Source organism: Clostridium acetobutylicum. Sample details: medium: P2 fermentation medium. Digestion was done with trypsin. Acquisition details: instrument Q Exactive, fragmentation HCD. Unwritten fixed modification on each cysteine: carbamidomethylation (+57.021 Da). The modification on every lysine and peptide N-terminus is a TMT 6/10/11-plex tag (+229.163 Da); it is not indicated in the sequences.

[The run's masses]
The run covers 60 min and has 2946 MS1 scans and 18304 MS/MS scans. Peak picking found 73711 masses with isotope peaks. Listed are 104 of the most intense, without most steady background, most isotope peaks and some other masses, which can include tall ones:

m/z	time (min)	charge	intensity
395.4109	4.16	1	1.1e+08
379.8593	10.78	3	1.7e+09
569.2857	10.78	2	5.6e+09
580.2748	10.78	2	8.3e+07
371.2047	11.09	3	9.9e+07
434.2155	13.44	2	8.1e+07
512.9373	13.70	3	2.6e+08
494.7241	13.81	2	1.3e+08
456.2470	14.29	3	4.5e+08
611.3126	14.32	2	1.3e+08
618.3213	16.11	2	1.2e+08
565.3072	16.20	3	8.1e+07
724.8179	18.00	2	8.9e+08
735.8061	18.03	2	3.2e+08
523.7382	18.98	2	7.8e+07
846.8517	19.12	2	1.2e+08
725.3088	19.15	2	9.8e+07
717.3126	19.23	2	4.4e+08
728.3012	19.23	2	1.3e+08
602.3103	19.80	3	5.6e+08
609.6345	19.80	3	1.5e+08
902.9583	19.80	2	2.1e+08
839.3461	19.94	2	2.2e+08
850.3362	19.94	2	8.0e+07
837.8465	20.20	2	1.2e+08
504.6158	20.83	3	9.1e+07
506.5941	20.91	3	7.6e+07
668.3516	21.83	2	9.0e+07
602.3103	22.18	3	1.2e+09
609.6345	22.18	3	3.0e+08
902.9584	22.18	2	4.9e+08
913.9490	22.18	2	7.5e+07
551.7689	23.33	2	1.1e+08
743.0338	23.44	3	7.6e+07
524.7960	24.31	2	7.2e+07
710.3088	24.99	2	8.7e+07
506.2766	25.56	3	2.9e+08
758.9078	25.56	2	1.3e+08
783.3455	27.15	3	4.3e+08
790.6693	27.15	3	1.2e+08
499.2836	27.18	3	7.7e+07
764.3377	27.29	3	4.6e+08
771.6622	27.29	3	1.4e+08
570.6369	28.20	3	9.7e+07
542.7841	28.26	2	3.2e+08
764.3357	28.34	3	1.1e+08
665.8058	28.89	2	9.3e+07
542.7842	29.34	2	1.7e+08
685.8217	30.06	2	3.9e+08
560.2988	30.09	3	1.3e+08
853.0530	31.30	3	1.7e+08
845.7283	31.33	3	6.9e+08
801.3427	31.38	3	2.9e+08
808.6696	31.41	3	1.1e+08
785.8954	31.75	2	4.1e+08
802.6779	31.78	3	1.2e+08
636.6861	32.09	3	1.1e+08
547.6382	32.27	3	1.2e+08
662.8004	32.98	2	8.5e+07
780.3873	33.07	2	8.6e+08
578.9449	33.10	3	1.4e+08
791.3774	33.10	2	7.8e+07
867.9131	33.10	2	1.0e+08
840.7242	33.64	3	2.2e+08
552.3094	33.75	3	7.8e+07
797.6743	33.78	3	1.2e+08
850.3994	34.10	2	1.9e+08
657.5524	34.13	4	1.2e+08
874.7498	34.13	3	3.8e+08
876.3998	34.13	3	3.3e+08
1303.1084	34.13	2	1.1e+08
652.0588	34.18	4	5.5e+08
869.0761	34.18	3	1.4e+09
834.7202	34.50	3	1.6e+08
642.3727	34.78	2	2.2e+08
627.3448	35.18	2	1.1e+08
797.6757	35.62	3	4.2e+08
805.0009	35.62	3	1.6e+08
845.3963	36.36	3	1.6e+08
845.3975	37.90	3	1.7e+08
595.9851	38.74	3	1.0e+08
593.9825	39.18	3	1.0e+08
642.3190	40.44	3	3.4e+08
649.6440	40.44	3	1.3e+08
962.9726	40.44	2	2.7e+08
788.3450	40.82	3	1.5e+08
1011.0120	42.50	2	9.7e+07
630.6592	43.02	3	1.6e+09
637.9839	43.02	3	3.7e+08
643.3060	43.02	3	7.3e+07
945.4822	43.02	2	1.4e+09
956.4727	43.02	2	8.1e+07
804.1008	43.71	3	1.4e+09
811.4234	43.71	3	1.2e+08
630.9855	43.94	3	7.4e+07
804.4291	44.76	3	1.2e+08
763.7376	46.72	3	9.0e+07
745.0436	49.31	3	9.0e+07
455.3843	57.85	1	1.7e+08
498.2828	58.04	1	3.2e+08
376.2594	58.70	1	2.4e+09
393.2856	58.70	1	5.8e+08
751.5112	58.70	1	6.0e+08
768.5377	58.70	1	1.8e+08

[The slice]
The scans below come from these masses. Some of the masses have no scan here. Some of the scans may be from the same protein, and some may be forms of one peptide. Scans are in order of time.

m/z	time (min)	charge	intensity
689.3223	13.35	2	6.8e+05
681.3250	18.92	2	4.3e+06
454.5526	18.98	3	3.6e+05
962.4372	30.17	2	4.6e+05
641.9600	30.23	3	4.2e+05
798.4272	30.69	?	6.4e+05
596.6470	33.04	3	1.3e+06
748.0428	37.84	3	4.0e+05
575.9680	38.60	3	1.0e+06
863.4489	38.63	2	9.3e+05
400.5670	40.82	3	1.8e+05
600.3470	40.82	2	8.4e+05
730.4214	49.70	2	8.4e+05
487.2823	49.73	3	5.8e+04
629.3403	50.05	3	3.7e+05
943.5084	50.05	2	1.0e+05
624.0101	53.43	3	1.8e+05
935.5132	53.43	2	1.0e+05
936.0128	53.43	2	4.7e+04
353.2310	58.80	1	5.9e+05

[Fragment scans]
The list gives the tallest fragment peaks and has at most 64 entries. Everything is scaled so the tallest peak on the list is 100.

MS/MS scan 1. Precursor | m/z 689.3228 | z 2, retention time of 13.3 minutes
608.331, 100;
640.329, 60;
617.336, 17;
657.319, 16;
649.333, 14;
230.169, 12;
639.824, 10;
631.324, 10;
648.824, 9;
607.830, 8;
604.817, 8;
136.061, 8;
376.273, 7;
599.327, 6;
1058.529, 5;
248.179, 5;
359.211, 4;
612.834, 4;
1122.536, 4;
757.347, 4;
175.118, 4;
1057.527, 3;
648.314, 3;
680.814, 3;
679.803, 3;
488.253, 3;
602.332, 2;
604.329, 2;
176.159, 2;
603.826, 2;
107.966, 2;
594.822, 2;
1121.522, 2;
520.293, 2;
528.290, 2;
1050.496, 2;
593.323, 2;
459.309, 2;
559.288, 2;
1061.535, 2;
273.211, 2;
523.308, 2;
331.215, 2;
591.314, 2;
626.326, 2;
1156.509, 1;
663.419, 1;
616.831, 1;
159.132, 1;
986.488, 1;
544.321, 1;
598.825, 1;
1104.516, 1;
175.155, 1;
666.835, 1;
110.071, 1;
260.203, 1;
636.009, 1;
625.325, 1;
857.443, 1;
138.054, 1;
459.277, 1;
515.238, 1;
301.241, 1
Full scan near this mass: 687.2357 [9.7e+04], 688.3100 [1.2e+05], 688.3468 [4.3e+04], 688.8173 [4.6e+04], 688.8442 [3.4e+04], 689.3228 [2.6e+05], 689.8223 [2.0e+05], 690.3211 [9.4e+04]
Fragment annotation:
m/z 376.273: y1 +K
m/z 523.308: y2 +M[Oxidation]
m/z 359.211: b1 +E
m/z 488.253: b2 +E
m/z 559.288: b3 +A
m/z 459.309: y2-CH4SO
m/z 757.347: b5-H3PO4
m/z 331.215: a1
m/z 640.329: precursor-H3PO4²⁺
m/z 657.319: precursor-CH4SO²⁺
m/z 230.169: whole tag
Assignment: EEAES[Phospho]M[Oxidation]K
Match probability: 0.98
From: Large ribosomal subunit protein bL12 (rplL, Q97EG8)

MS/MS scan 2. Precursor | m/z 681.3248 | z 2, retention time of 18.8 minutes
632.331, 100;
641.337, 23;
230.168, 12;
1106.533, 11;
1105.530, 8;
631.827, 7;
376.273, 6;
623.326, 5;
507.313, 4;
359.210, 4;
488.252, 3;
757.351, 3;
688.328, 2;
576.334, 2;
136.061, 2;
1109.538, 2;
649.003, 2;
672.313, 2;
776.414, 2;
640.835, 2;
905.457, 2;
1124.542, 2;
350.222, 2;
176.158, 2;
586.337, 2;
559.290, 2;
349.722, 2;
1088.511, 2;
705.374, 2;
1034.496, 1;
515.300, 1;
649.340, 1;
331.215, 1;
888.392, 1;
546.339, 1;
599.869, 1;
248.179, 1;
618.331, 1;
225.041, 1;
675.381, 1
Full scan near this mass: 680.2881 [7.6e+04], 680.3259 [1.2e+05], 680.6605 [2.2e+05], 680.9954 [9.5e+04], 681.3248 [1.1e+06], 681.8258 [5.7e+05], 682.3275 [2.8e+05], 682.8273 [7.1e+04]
Against scan 1, the neutral mass is about 16.00 Da lighter. Shared peaks include scan 1's b1, b2, b3 and y1. Moved by the same mass: that scan's y2 to 507.313.
Fragment annotation:
m/z 376.273: y1 +K
m/z 507.313: y2 +M
m/z 359.210: b1 +E
m/z 488.252: b2 +E
m/z 559.290: b3 +A
m/z 688.328: b4 +E
m/z 576.334: y3-H3PO4
m/z 705.374: y4-H3PO4
m/z 776.414: y5-H3PO4
m/z 905.457: y6-H3PO4
m/z 757.351: b5-H3PO4
m/z 888.392: b6-H3PO4
m/z 331.215: a1
m/z 632.331: precursor-H3PO4²⁺
m/z 672.313: precursor-H2O²⁺
m/z 230.168: whole tag
Assignment: EEAES[Phospho]MK
Match probability: 0.99
From: Large ribosomal subunit protein bL12 (rplL, Q97EG8)

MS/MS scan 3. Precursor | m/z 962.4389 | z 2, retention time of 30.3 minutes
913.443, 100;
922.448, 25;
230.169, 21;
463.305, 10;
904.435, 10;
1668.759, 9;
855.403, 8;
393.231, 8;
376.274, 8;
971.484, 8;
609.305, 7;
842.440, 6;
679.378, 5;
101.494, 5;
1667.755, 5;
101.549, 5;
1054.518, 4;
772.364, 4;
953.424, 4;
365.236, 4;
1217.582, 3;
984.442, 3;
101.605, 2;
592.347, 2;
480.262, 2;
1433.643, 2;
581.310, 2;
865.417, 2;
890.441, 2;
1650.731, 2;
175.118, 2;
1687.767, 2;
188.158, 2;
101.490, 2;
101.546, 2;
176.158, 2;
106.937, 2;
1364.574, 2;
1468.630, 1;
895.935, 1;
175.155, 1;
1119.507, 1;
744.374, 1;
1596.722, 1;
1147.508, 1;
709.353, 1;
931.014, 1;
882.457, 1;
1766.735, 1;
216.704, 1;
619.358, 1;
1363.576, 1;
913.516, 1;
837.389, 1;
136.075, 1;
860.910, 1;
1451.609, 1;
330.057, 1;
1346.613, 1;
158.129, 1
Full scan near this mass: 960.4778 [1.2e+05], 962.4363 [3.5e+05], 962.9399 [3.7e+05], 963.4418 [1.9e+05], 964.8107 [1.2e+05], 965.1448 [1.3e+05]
Fragment annotation:
m/z 376.274: y1 +K
m/z 463.305: y2 +S
m/z 592.347: y3 +E
m/z 679.378: y4 +S
m/z 842.440: y5 +Y
m/z 971.484: y6 +E
m/z 393.231: b1 +Y
m/z 480.262: b2 +S
m/z 609.305: b3 +E
m/z 772.364: b4 +Y
m/z 1054.518: y7-H3PO4
m/z 1217.582: y8-H3PO4
m/z 1346.613: y9-H3PO4
m/z 1433.643: y10-H3PO4
m/z 855.403: b5-H3PO4
m/z 984.442: b6-H3PO4
m/z 1147.508: b7-H3PO4
m/z 1363.576: b9-H3PO4
m/z 365.236: a1
m/z 581.310: a3
m/z 744.374: a4
m/z 913.443: precursor-H3PO4²⁺
m/z 953.424: precursor-H2O²⁺
m/z 136.075: imm Y
m/z 230.169: whole tag
m/z 1364.574: b9-H3PO4 13C
Assignment: YSEYT[Phospho]EYSESK
Match probability: 0.99
From: 2-isopropylmalate synthase (leuA, Q97MC5)

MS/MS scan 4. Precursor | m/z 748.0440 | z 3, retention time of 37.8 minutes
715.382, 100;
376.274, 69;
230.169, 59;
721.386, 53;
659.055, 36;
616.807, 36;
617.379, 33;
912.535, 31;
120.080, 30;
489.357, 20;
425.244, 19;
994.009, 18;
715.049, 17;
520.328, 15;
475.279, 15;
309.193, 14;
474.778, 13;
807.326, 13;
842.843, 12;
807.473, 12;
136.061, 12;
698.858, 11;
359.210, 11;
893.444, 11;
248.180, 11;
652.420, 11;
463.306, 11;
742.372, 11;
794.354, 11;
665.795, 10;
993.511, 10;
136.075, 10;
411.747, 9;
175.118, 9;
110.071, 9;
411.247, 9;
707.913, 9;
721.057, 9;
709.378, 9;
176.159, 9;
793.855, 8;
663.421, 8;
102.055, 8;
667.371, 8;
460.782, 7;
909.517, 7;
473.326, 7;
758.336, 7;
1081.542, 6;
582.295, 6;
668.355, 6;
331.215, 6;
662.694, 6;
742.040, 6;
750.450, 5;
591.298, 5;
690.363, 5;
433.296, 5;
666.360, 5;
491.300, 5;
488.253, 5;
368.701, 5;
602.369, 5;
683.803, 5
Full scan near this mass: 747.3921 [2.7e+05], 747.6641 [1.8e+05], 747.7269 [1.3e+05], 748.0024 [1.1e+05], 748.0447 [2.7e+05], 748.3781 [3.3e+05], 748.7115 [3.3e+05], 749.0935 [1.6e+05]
Fragment annotation:
m/z 376.274: y1 +K
m/z 489.357: y2 +L
m/z 652.420: y3 +Y
m/z 912.535: y5 +PY
m/z 359.210: b1 +E
m/z 488.253: b2 +E
m/z 893.444: b5 +YLE
m/z 582.295: b7²⁺ +NR
m/z 665.795: b8²⁺ +S[Phospho]
m/z 616.807: b8-H3PO4²⁺
m/z 331.215: a1
m/z 715.382: precursor-H3PO4³⁺
m/z 742.040: precursor-H2O³⁺
m/z 742.372: precursor-NH3³⁺
m/z 102.055: imm E
m/z 136.075: imm Y
m/z 230.169: whole tag
Assignment: EEYLENRS[Phospho]PYYLK
Match probability: 0.99
From: 2-isopropylmalate synthase (leuA, Q97MC5)

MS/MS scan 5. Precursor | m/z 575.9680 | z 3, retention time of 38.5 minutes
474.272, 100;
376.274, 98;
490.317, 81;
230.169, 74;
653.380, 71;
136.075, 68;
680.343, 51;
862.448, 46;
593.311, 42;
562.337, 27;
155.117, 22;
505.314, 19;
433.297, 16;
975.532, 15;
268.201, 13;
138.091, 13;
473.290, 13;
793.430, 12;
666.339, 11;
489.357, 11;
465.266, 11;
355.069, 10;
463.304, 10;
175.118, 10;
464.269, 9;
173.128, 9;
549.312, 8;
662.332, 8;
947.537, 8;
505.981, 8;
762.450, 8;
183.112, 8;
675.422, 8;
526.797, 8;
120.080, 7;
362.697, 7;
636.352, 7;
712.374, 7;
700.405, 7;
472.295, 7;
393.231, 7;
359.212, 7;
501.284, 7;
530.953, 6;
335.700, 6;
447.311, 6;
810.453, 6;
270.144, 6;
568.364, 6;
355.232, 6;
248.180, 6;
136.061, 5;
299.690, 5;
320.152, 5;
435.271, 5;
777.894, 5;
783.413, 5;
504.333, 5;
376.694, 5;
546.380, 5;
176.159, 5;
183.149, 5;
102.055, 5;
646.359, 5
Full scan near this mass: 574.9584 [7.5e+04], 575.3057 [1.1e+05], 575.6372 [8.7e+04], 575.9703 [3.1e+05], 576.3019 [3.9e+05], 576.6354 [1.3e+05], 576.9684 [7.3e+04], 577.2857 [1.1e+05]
Fragment annotation:
m/z 376.274: y1 +K
m/z 490.317: y2 +N
m/z 653.380: y3 +Y
m/z 393.231: b1 +Y
m/z 464.269: b2 +A
m/z 593.311: b3 +E
m/z 680.343: b4 +S
m/z 793.430: b5 +L
m/z 473.290: y2-NH3
m/z 636.352: y3-NH3
m/z 662.332: b4-H2O
m/z 862.448: b6-H3PO4
m/z 975.532: b7-H3PO4
m/z 102.055: imm E
m/z 136.075: imm Y
m/z 230.169: whole tag
Assignment: YAESLS[Phospho]IYNK
Match probability: 0.99
From: TPR-repeat-containing protein (CA_C3694, Q97CZ5)

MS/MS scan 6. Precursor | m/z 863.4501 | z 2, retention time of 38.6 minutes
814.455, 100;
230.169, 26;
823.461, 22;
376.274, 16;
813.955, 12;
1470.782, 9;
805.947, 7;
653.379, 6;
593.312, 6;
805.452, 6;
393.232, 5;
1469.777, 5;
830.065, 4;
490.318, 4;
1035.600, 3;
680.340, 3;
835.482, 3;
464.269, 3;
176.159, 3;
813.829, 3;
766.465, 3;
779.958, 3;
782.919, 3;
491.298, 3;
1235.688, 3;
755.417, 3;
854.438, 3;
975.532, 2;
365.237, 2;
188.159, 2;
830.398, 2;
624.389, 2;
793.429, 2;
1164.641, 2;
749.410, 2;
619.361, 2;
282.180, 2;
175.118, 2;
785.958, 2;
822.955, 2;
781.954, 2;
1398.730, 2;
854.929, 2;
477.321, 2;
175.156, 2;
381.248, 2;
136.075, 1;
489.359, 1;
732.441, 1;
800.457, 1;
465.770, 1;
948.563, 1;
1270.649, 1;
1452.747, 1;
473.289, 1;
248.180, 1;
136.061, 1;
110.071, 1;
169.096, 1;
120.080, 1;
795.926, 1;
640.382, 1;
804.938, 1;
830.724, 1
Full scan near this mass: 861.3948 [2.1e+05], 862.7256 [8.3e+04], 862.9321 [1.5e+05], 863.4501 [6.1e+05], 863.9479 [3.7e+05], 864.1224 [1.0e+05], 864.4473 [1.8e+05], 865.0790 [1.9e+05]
Same neutral mass as scan 5, at another charge and at about the same time. Recurring here: scan 5's b1, b2, b3, b4, b5, y1, y2 and y3.
Fragment annotation:
m/z 376.274: y1 +K
m/z 490.318: y2 +N
m/z 653.379: y3 +Y
m/z 766.465: y4 +I
m/z 393.232: b1 +Y
m/z 464.269: b2 +A
m/z 593.312: b3 +E
m/z 680.340: b4 +S
m/z 793.429: b5 +L
m/z 473.289: y2-NH3
m/z 835.482: y5-H3PO4
m/z 948.563: y6-H3PO4
m/z 1035.600: y7-H3PO4
m/z 1164.641: y8-H3PO4
m/z 1235.688: y9-H3PO4
m/z 975.532: b7-H3PO4
m/z 365.237: a1
m/z 814.455: precursor-H3PO4²⁺
m/z 854.438: precursor-H2O²⁺
m/z 854.929: precursor-NH3²⁺
m/z 136.075: imm Y
m/z 230.169: whole tag
Assignment: YAESLS[Phospho]IYNK
Match probability: 0.99
From: TPR-repeat-containing protein (CA_C3694, Q97CZ5)

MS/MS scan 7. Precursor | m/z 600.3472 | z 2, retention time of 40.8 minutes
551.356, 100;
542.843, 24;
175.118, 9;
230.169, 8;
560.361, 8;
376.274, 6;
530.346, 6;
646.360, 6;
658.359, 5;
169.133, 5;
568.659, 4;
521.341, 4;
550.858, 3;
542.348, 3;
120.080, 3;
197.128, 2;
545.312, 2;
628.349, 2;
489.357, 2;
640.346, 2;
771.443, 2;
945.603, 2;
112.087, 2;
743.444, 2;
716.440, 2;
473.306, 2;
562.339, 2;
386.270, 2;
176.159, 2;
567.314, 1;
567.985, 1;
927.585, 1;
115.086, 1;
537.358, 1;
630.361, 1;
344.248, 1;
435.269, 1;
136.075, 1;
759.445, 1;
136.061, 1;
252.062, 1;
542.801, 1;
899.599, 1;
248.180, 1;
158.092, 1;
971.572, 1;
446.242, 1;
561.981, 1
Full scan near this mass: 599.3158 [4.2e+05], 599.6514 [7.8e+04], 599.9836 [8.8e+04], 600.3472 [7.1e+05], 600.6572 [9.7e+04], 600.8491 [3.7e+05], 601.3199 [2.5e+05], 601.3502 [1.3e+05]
Fragment annotation: none made
Assignment: unidentified

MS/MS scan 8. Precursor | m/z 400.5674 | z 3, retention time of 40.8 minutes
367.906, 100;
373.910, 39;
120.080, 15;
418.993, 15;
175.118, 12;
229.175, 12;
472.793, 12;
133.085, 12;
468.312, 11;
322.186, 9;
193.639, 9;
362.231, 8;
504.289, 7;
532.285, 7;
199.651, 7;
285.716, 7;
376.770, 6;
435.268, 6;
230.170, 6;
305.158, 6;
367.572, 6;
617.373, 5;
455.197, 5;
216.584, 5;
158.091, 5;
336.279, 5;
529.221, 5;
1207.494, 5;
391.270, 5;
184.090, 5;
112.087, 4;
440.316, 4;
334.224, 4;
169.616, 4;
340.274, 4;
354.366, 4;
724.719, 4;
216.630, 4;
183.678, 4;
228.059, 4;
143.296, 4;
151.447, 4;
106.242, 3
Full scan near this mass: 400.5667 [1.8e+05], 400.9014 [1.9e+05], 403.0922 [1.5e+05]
Fragment annotation:
m/z 175.118: y1 +R
m/z 322.186: y2 +F
m/z 435.268: y3 +I
m/z 193.639: b1²⁺ +R
m/z 158.091: y1-NH3
m/z 305.158: y2-NH3
m/z 504.289: y4-H3PO4
m/z 617.373: y5-H3PO4
m/z 468.312: b2-NH3
m/z 334.224: b4-H3PO4²⁺
m/z 367.906: precursor-H3PO4³⁺
m/z 112.087: imm R-NH3
m/z 120.080: imm F
m/z 230.170: whole tag
Assignment: RVIS[Phospho]IFR
Match probability: 0.98
From: TPR-repeat-containing protein (CA_C3694, Q97CZ5)

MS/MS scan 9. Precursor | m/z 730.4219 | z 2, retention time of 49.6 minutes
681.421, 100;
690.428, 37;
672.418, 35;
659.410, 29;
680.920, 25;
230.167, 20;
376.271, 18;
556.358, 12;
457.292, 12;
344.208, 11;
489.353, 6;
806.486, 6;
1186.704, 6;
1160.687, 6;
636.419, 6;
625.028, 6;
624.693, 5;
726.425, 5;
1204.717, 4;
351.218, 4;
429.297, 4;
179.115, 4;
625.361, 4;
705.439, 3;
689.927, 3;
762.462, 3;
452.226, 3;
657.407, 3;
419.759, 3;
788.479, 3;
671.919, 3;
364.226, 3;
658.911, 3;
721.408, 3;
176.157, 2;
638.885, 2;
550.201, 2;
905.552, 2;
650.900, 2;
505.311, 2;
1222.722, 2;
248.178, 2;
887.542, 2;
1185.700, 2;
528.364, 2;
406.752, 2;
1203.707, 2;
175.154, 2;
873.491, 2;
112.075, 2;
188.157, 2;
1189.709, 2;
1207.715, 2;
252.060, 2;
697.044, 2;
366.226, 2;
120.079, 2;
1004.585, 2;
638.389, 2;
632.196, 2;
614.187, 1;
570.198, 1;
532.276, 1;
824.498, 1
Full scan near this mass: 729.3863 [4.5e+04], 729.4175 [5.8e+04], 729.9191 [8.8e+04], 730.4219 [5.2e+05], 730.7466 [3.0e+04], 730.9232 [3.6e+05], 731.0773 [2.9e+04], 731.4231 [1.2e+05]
Fragment annotation:
m/z 376.271: y1 +K
m/z 489.353: y2 +L
m/z 636.419: y3 +F
m/z 344.208: b1 +N
m/z 457.292: b2 +L
m/z 556.358: b3 +V
m/z 657.407: b4 +T
m/z 705.439: y4-H3PO4
m/z 806.486: y5-H3PO4
m/z 905.552: y6-H3PO4
m/z 726.425: b5-H3PO4
m/z 873.491: b6-H3PO4
m/z 429.297: a2
m/z 528.364: a3
m/z 681.421: precursor-H3PO4²⁺
m/z 721.408: precursor-H2O²⁺
m/z 120.079: imm F
m/z 230.167: whole tag
Assignment: NLVTS[Phospho]FLK
Match probability: 0.95
From: Large ribosomal subunit protein bL17 (rplQ, Q97EK7)

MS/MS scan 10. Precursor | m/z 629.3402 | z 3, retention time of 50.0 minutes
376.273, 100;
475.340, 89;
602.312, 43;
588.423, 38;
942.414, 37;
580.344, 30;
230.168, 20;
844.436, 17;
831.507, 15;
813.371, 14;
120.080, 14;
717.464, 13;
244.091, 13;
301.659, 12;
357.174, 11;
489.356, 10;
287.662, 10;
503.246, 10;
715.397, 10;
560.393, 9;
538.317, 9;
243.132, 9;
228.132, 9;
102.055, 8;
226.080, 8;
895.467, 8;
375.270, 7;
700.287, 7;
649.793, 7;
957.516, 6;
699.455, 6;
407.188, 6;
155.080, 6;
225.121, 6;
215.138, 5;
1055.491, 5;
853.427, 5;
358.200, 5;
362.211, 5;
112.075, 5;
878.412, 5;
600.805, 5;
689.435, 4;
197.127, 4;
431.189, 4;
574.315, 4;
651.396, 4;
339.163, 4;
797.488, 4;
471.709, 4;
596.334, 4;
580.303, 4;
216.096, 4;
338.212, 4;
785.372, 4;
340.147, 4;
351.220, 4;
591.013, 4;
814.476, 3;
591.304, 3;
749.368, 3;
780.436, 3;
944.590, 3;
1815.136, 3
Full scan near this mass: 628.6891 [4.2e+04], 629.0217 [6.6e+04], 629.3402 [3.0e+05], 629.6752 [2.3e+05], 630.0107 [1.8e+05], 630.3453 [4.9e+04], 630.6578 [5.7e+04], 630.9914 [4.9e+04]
Fragment annotation:
m/z 376.273: y1 +K
m/z 475.340: y2 +V
m/z 588.423: y3 +L
m/z 717.464: y4 +E
m/z 831.507: y5 +N
m/z 944.590: y6 +L
m/z 700.287: b4
m/z 813.371: b5 +L
m/z 942.414: b6 +E
m/z 1055.491: b7 +L
m/z 699.455: y4-H2O
m/z 814.476: y5-NH3
m/z 503.246: b3-H3PO4
m/z 602.312: b4-H3PO4
m/z 715.397: b5-H3PO4
m/z 749.368: b5-CH4SO
m/z 844.436: b6-H3PO4
m/z 878.412: b6-CH4SO
m/z 957.516: b7-H3PO4
m/z 785.372: a5
m/z 215.138: int. LE-CO
m/z 216.096: int. NE-CO
m/z 225.121: int. LE-H2O
m/z 226.080: int. NE-H2O
m/z 228.132: int. LN
m/z 243.132: int. LE
m/z 244.091: int. NE
m/z 339.163: int. ELN-H2O
m/z 357.174: int. ELN
m/z 102.055: imm E
m/z 230.168: whole tag
Assignment: GM[Oxidation]S[Phospho]VLELNELVK
Match probability: 0.99
From: Large ribosomal subunit protein bL12 (rplL, Q97EG8)

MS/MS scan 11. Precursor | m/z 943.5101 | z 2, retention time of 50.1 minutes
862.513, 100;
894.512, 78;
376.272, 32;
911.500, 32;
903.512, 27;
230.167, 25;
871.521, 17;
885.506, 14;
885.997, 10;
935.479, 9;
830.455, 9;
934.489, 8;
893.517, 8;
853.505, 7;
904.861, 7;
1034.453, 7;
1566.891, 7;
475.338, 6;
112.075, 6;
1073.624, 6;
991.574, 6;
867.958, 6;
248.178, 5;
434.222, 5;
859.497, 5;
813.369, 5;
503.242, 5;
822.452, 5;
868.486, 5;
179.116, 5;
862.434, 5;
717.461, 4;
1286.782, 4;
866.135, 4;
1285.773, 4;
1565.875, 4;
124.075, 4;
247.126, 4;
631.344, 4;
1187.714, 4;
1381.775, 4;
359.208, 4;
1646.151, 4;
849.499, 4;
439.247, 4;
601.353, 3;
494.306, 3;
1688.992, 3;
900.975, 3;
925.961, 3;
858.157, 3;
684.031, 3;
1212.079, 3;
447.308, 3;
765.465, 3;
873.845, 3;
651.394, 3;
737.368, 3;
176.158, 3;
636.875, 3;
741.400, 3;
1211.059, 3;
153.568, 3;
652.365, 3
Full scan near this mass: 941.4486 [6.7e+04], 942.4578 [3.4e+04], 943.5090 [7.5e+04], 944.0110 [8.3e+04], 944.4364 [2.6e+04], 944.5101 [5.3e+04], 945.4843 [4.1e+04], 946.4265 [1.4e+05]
Same neutral mass as scan 10, in a different charge state and at about the same time. The peaks in common include scan 10's b5, y1, y2 and y4.
Fragment annotation:
m/z 376.272: y1 +K
m/z 475.338: y2 +V
m/z 717.461: y4 +EL
m/z 1073.624: y7 +ELN
m/z 1285.773: y9 +VL
m/z 434.222: b2 +GM[Oxidation]
m/z 813.369: b5 +S[Phospho]VL
m/z 503.242: b3-H3PO4
m/z 894.512: precursor-H3PO4²⁺
m/z 911.500: precursor-CH4SO²⁺
m/z 934.489: precursor-H2O²⁺
m/z 230.167: whole tag
m/z 1286.782: y9 13C
Assignment: GM[Oxidation]S[Phospho]VLELNELVK
Match probability: 0.99
From: Large ribosomal subunit protein bL12 (rplL, Q97EG8)

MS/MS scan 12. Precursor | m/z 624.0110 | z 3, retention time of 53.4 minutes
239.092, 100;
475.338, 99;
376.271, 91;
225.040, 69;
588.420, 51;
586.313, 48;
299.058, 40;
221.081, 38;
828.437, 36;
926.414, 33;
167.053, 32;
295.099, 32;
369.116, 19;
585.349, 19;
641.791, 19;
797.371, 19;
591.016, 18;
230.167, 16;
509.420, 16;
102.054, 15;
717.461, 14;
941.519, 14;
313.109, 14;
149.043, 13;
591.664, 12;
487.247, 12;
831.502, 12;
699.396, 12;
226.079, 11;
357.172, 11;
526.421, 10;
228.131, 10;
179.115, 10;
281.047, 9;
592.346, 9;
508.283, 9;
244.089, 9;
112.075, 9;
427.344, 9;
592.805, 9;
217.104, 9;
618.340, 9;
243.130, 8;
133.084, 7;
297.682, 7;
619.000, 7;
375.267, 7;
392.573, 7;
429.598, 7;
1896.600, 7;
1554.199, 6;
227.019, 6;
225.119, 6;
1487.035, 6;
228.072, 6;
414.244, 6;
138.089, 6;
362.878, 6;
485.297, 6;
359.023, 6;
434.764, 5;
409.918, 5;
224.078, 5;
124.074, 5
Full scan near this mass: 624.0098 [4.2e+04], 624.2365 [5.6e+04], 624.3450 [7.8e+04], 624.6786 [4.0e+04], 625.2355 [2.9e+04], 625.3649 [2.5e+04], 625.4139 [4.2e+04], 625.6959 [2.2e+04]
Against scan 10, the neutral mass is about 15.99 Da lighter. The peaks in common include that scan's y1, y2, y3, y4 and y5. Shifted by that mass: that scan's b5 to 797.371, b6 to 926.414.
Fragment annotation:
m/z 376.271: y1 +K
m/z 475.338: y2 +V
m/z 588.420: y3 +L
m/z 717.461: y4 +E
m/z 831.502: y5 +N
m/z 797.371: b5
m/z 926.414: b6 +E
m/z 585.349: y8-NH3²⁺
m/z 487.247: b3-H3PO4
m/z 586.313: b4-H3PO4
m/z 699.396: b5-H3PO4
m/z 828.437: b6-H3PO4
m/z 941.519: b7-H3PO4
m/z 357.172: int. ELN
m/z 102.054: imm E
m/z 230.167: whole tag
Assignment: GMS[Phospho]VLELNELVK
Match probability: 0.99
From: Large ribosomal subunit protein bL12 (rplL, Q97EG8)

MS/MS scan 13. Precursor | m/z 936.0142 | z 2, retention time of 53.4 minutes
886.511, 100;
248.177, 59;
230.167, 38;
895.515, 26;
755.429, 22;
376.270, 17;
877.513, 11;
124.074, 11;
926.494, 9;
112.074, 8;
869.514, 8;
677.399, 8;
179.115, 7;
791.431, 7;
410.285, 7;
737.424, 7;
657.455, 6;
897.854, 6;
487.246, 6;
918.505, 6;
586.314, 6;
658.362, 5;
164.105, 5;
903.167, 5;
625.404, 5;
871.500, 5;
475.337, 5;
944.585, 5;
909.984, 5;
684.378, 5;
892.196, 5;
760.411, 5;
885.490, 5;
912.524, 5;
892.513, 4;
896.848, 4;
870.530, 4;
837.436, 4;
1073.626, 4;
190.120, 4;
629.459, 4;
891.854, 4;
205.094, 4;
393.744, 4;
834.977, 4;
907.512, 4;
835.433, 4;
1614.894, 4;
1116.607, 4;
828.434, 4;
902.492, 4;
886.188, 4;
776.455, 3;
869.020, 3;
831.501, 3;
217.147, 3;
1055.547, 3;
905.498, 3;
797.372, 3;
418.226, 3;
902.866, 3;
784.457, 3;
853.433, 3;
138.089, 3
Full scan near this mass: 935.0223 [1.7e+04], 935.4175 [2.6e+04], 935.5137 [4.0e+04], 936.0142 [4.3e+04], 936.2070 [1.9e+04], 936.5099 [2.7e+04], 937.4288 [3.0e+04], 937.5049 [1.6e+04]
Fragment annotation:
m/z 376.270: y1 +K
m/z 475.337: y2 +V
m/z 831.501: y5 +NEL
m/z 944.585: y6 +L
m/z 1073.626: y7 +E
m/z 418.226: b2 +GM
m/z 797.372: b5 +S[Phospho]VL
m/z 487.246: b3-H3PO4
m/z 586.314: b4-H3PO4
m/z 828.434: b6-H3PO4
m/z 886.511: precursor-H3PO4²⁺
m/z 926.494: precursor-H2O²⁺
m/z 230.167: whole tag
Assignment: GMS[Phospho]VLELNELVK at M+1
Match probability: 0.95
From: Large ribosomal subunit protein bL12 (rplL, Q97EG8)

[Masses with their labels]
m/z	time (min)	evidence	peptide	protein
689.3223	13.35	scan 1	EEAES[Phospho]M[Oxidation]K	rplL
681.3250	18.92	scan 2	EEAES[Phospho]MK	rplL
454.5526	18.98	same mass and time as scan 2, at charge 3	EEAES[Phospho]MK	rplL
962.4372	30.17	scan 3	YSEYT[Phospho]EYSESK	leuA
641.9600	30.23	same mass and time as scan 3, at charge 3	YSEYT[Phospho]EYSESK	leuA
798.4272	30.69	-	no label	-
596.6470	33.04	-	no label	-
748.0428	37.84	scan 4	EEYLENRS[Phospho]PYYLK	leuA
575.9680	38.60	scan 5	YAESLS[Phospho]IYNK	TPR-repeat-containing protein (Q97CZ5)
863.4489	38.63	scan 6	YAESLS[Phospho]IYNK	TPR-repeat-containing protein (Q97CZ5)
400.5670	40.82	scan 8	RVIS[Phospho]IFR	TPR-repeat-containing protein (Q97CZ5)
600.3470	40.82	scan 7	no label	-
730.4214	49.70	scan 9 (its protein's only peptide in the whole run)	NLVTS[Phospho]FLK	rplQ (rests on one peptide)
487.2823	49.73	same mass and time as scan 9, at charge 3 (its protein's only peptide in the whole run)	NLVTS[Phospho]FLK	rplQ (rests on one peptide)
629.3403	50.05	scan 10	GM[Oxidation]S[Phospho]VLELNELVK	rplL
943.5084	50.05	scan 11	GM[Oxidation]S[Phospho]VLELNELVK	rplL
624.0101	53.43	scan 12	GMS[Phospho]VLELNELVK	rplL
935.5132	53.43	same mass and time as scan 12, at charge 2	GMS[Phospho]VLELNELVK	rplL
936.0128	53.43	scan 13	GMS[Phospho]VLELNELVK at M+1	rplL
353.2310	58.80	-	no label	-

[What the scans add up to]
- Scans 1, 2, 10, 11, 12 and 13: 2 peptides of Large ribosomal subunit protein bL12 (rplL, Q97EG8). These scans cover residues 12-23 and 104-110 of its 123 residues.
- Scans 3 and 4: 2 peptides of 2-isopropylmalate synthase (leuA, Q97MC5). These scans cover residues 158-168 and 433-445 of its 558 residues.
- Scans 5, 6 and 8: 2 peptides of TPR-repeat-containing protein (CA_C3694, Q97CZ5). These scans cover residues 3-9 and 99-108 of its 273 residues.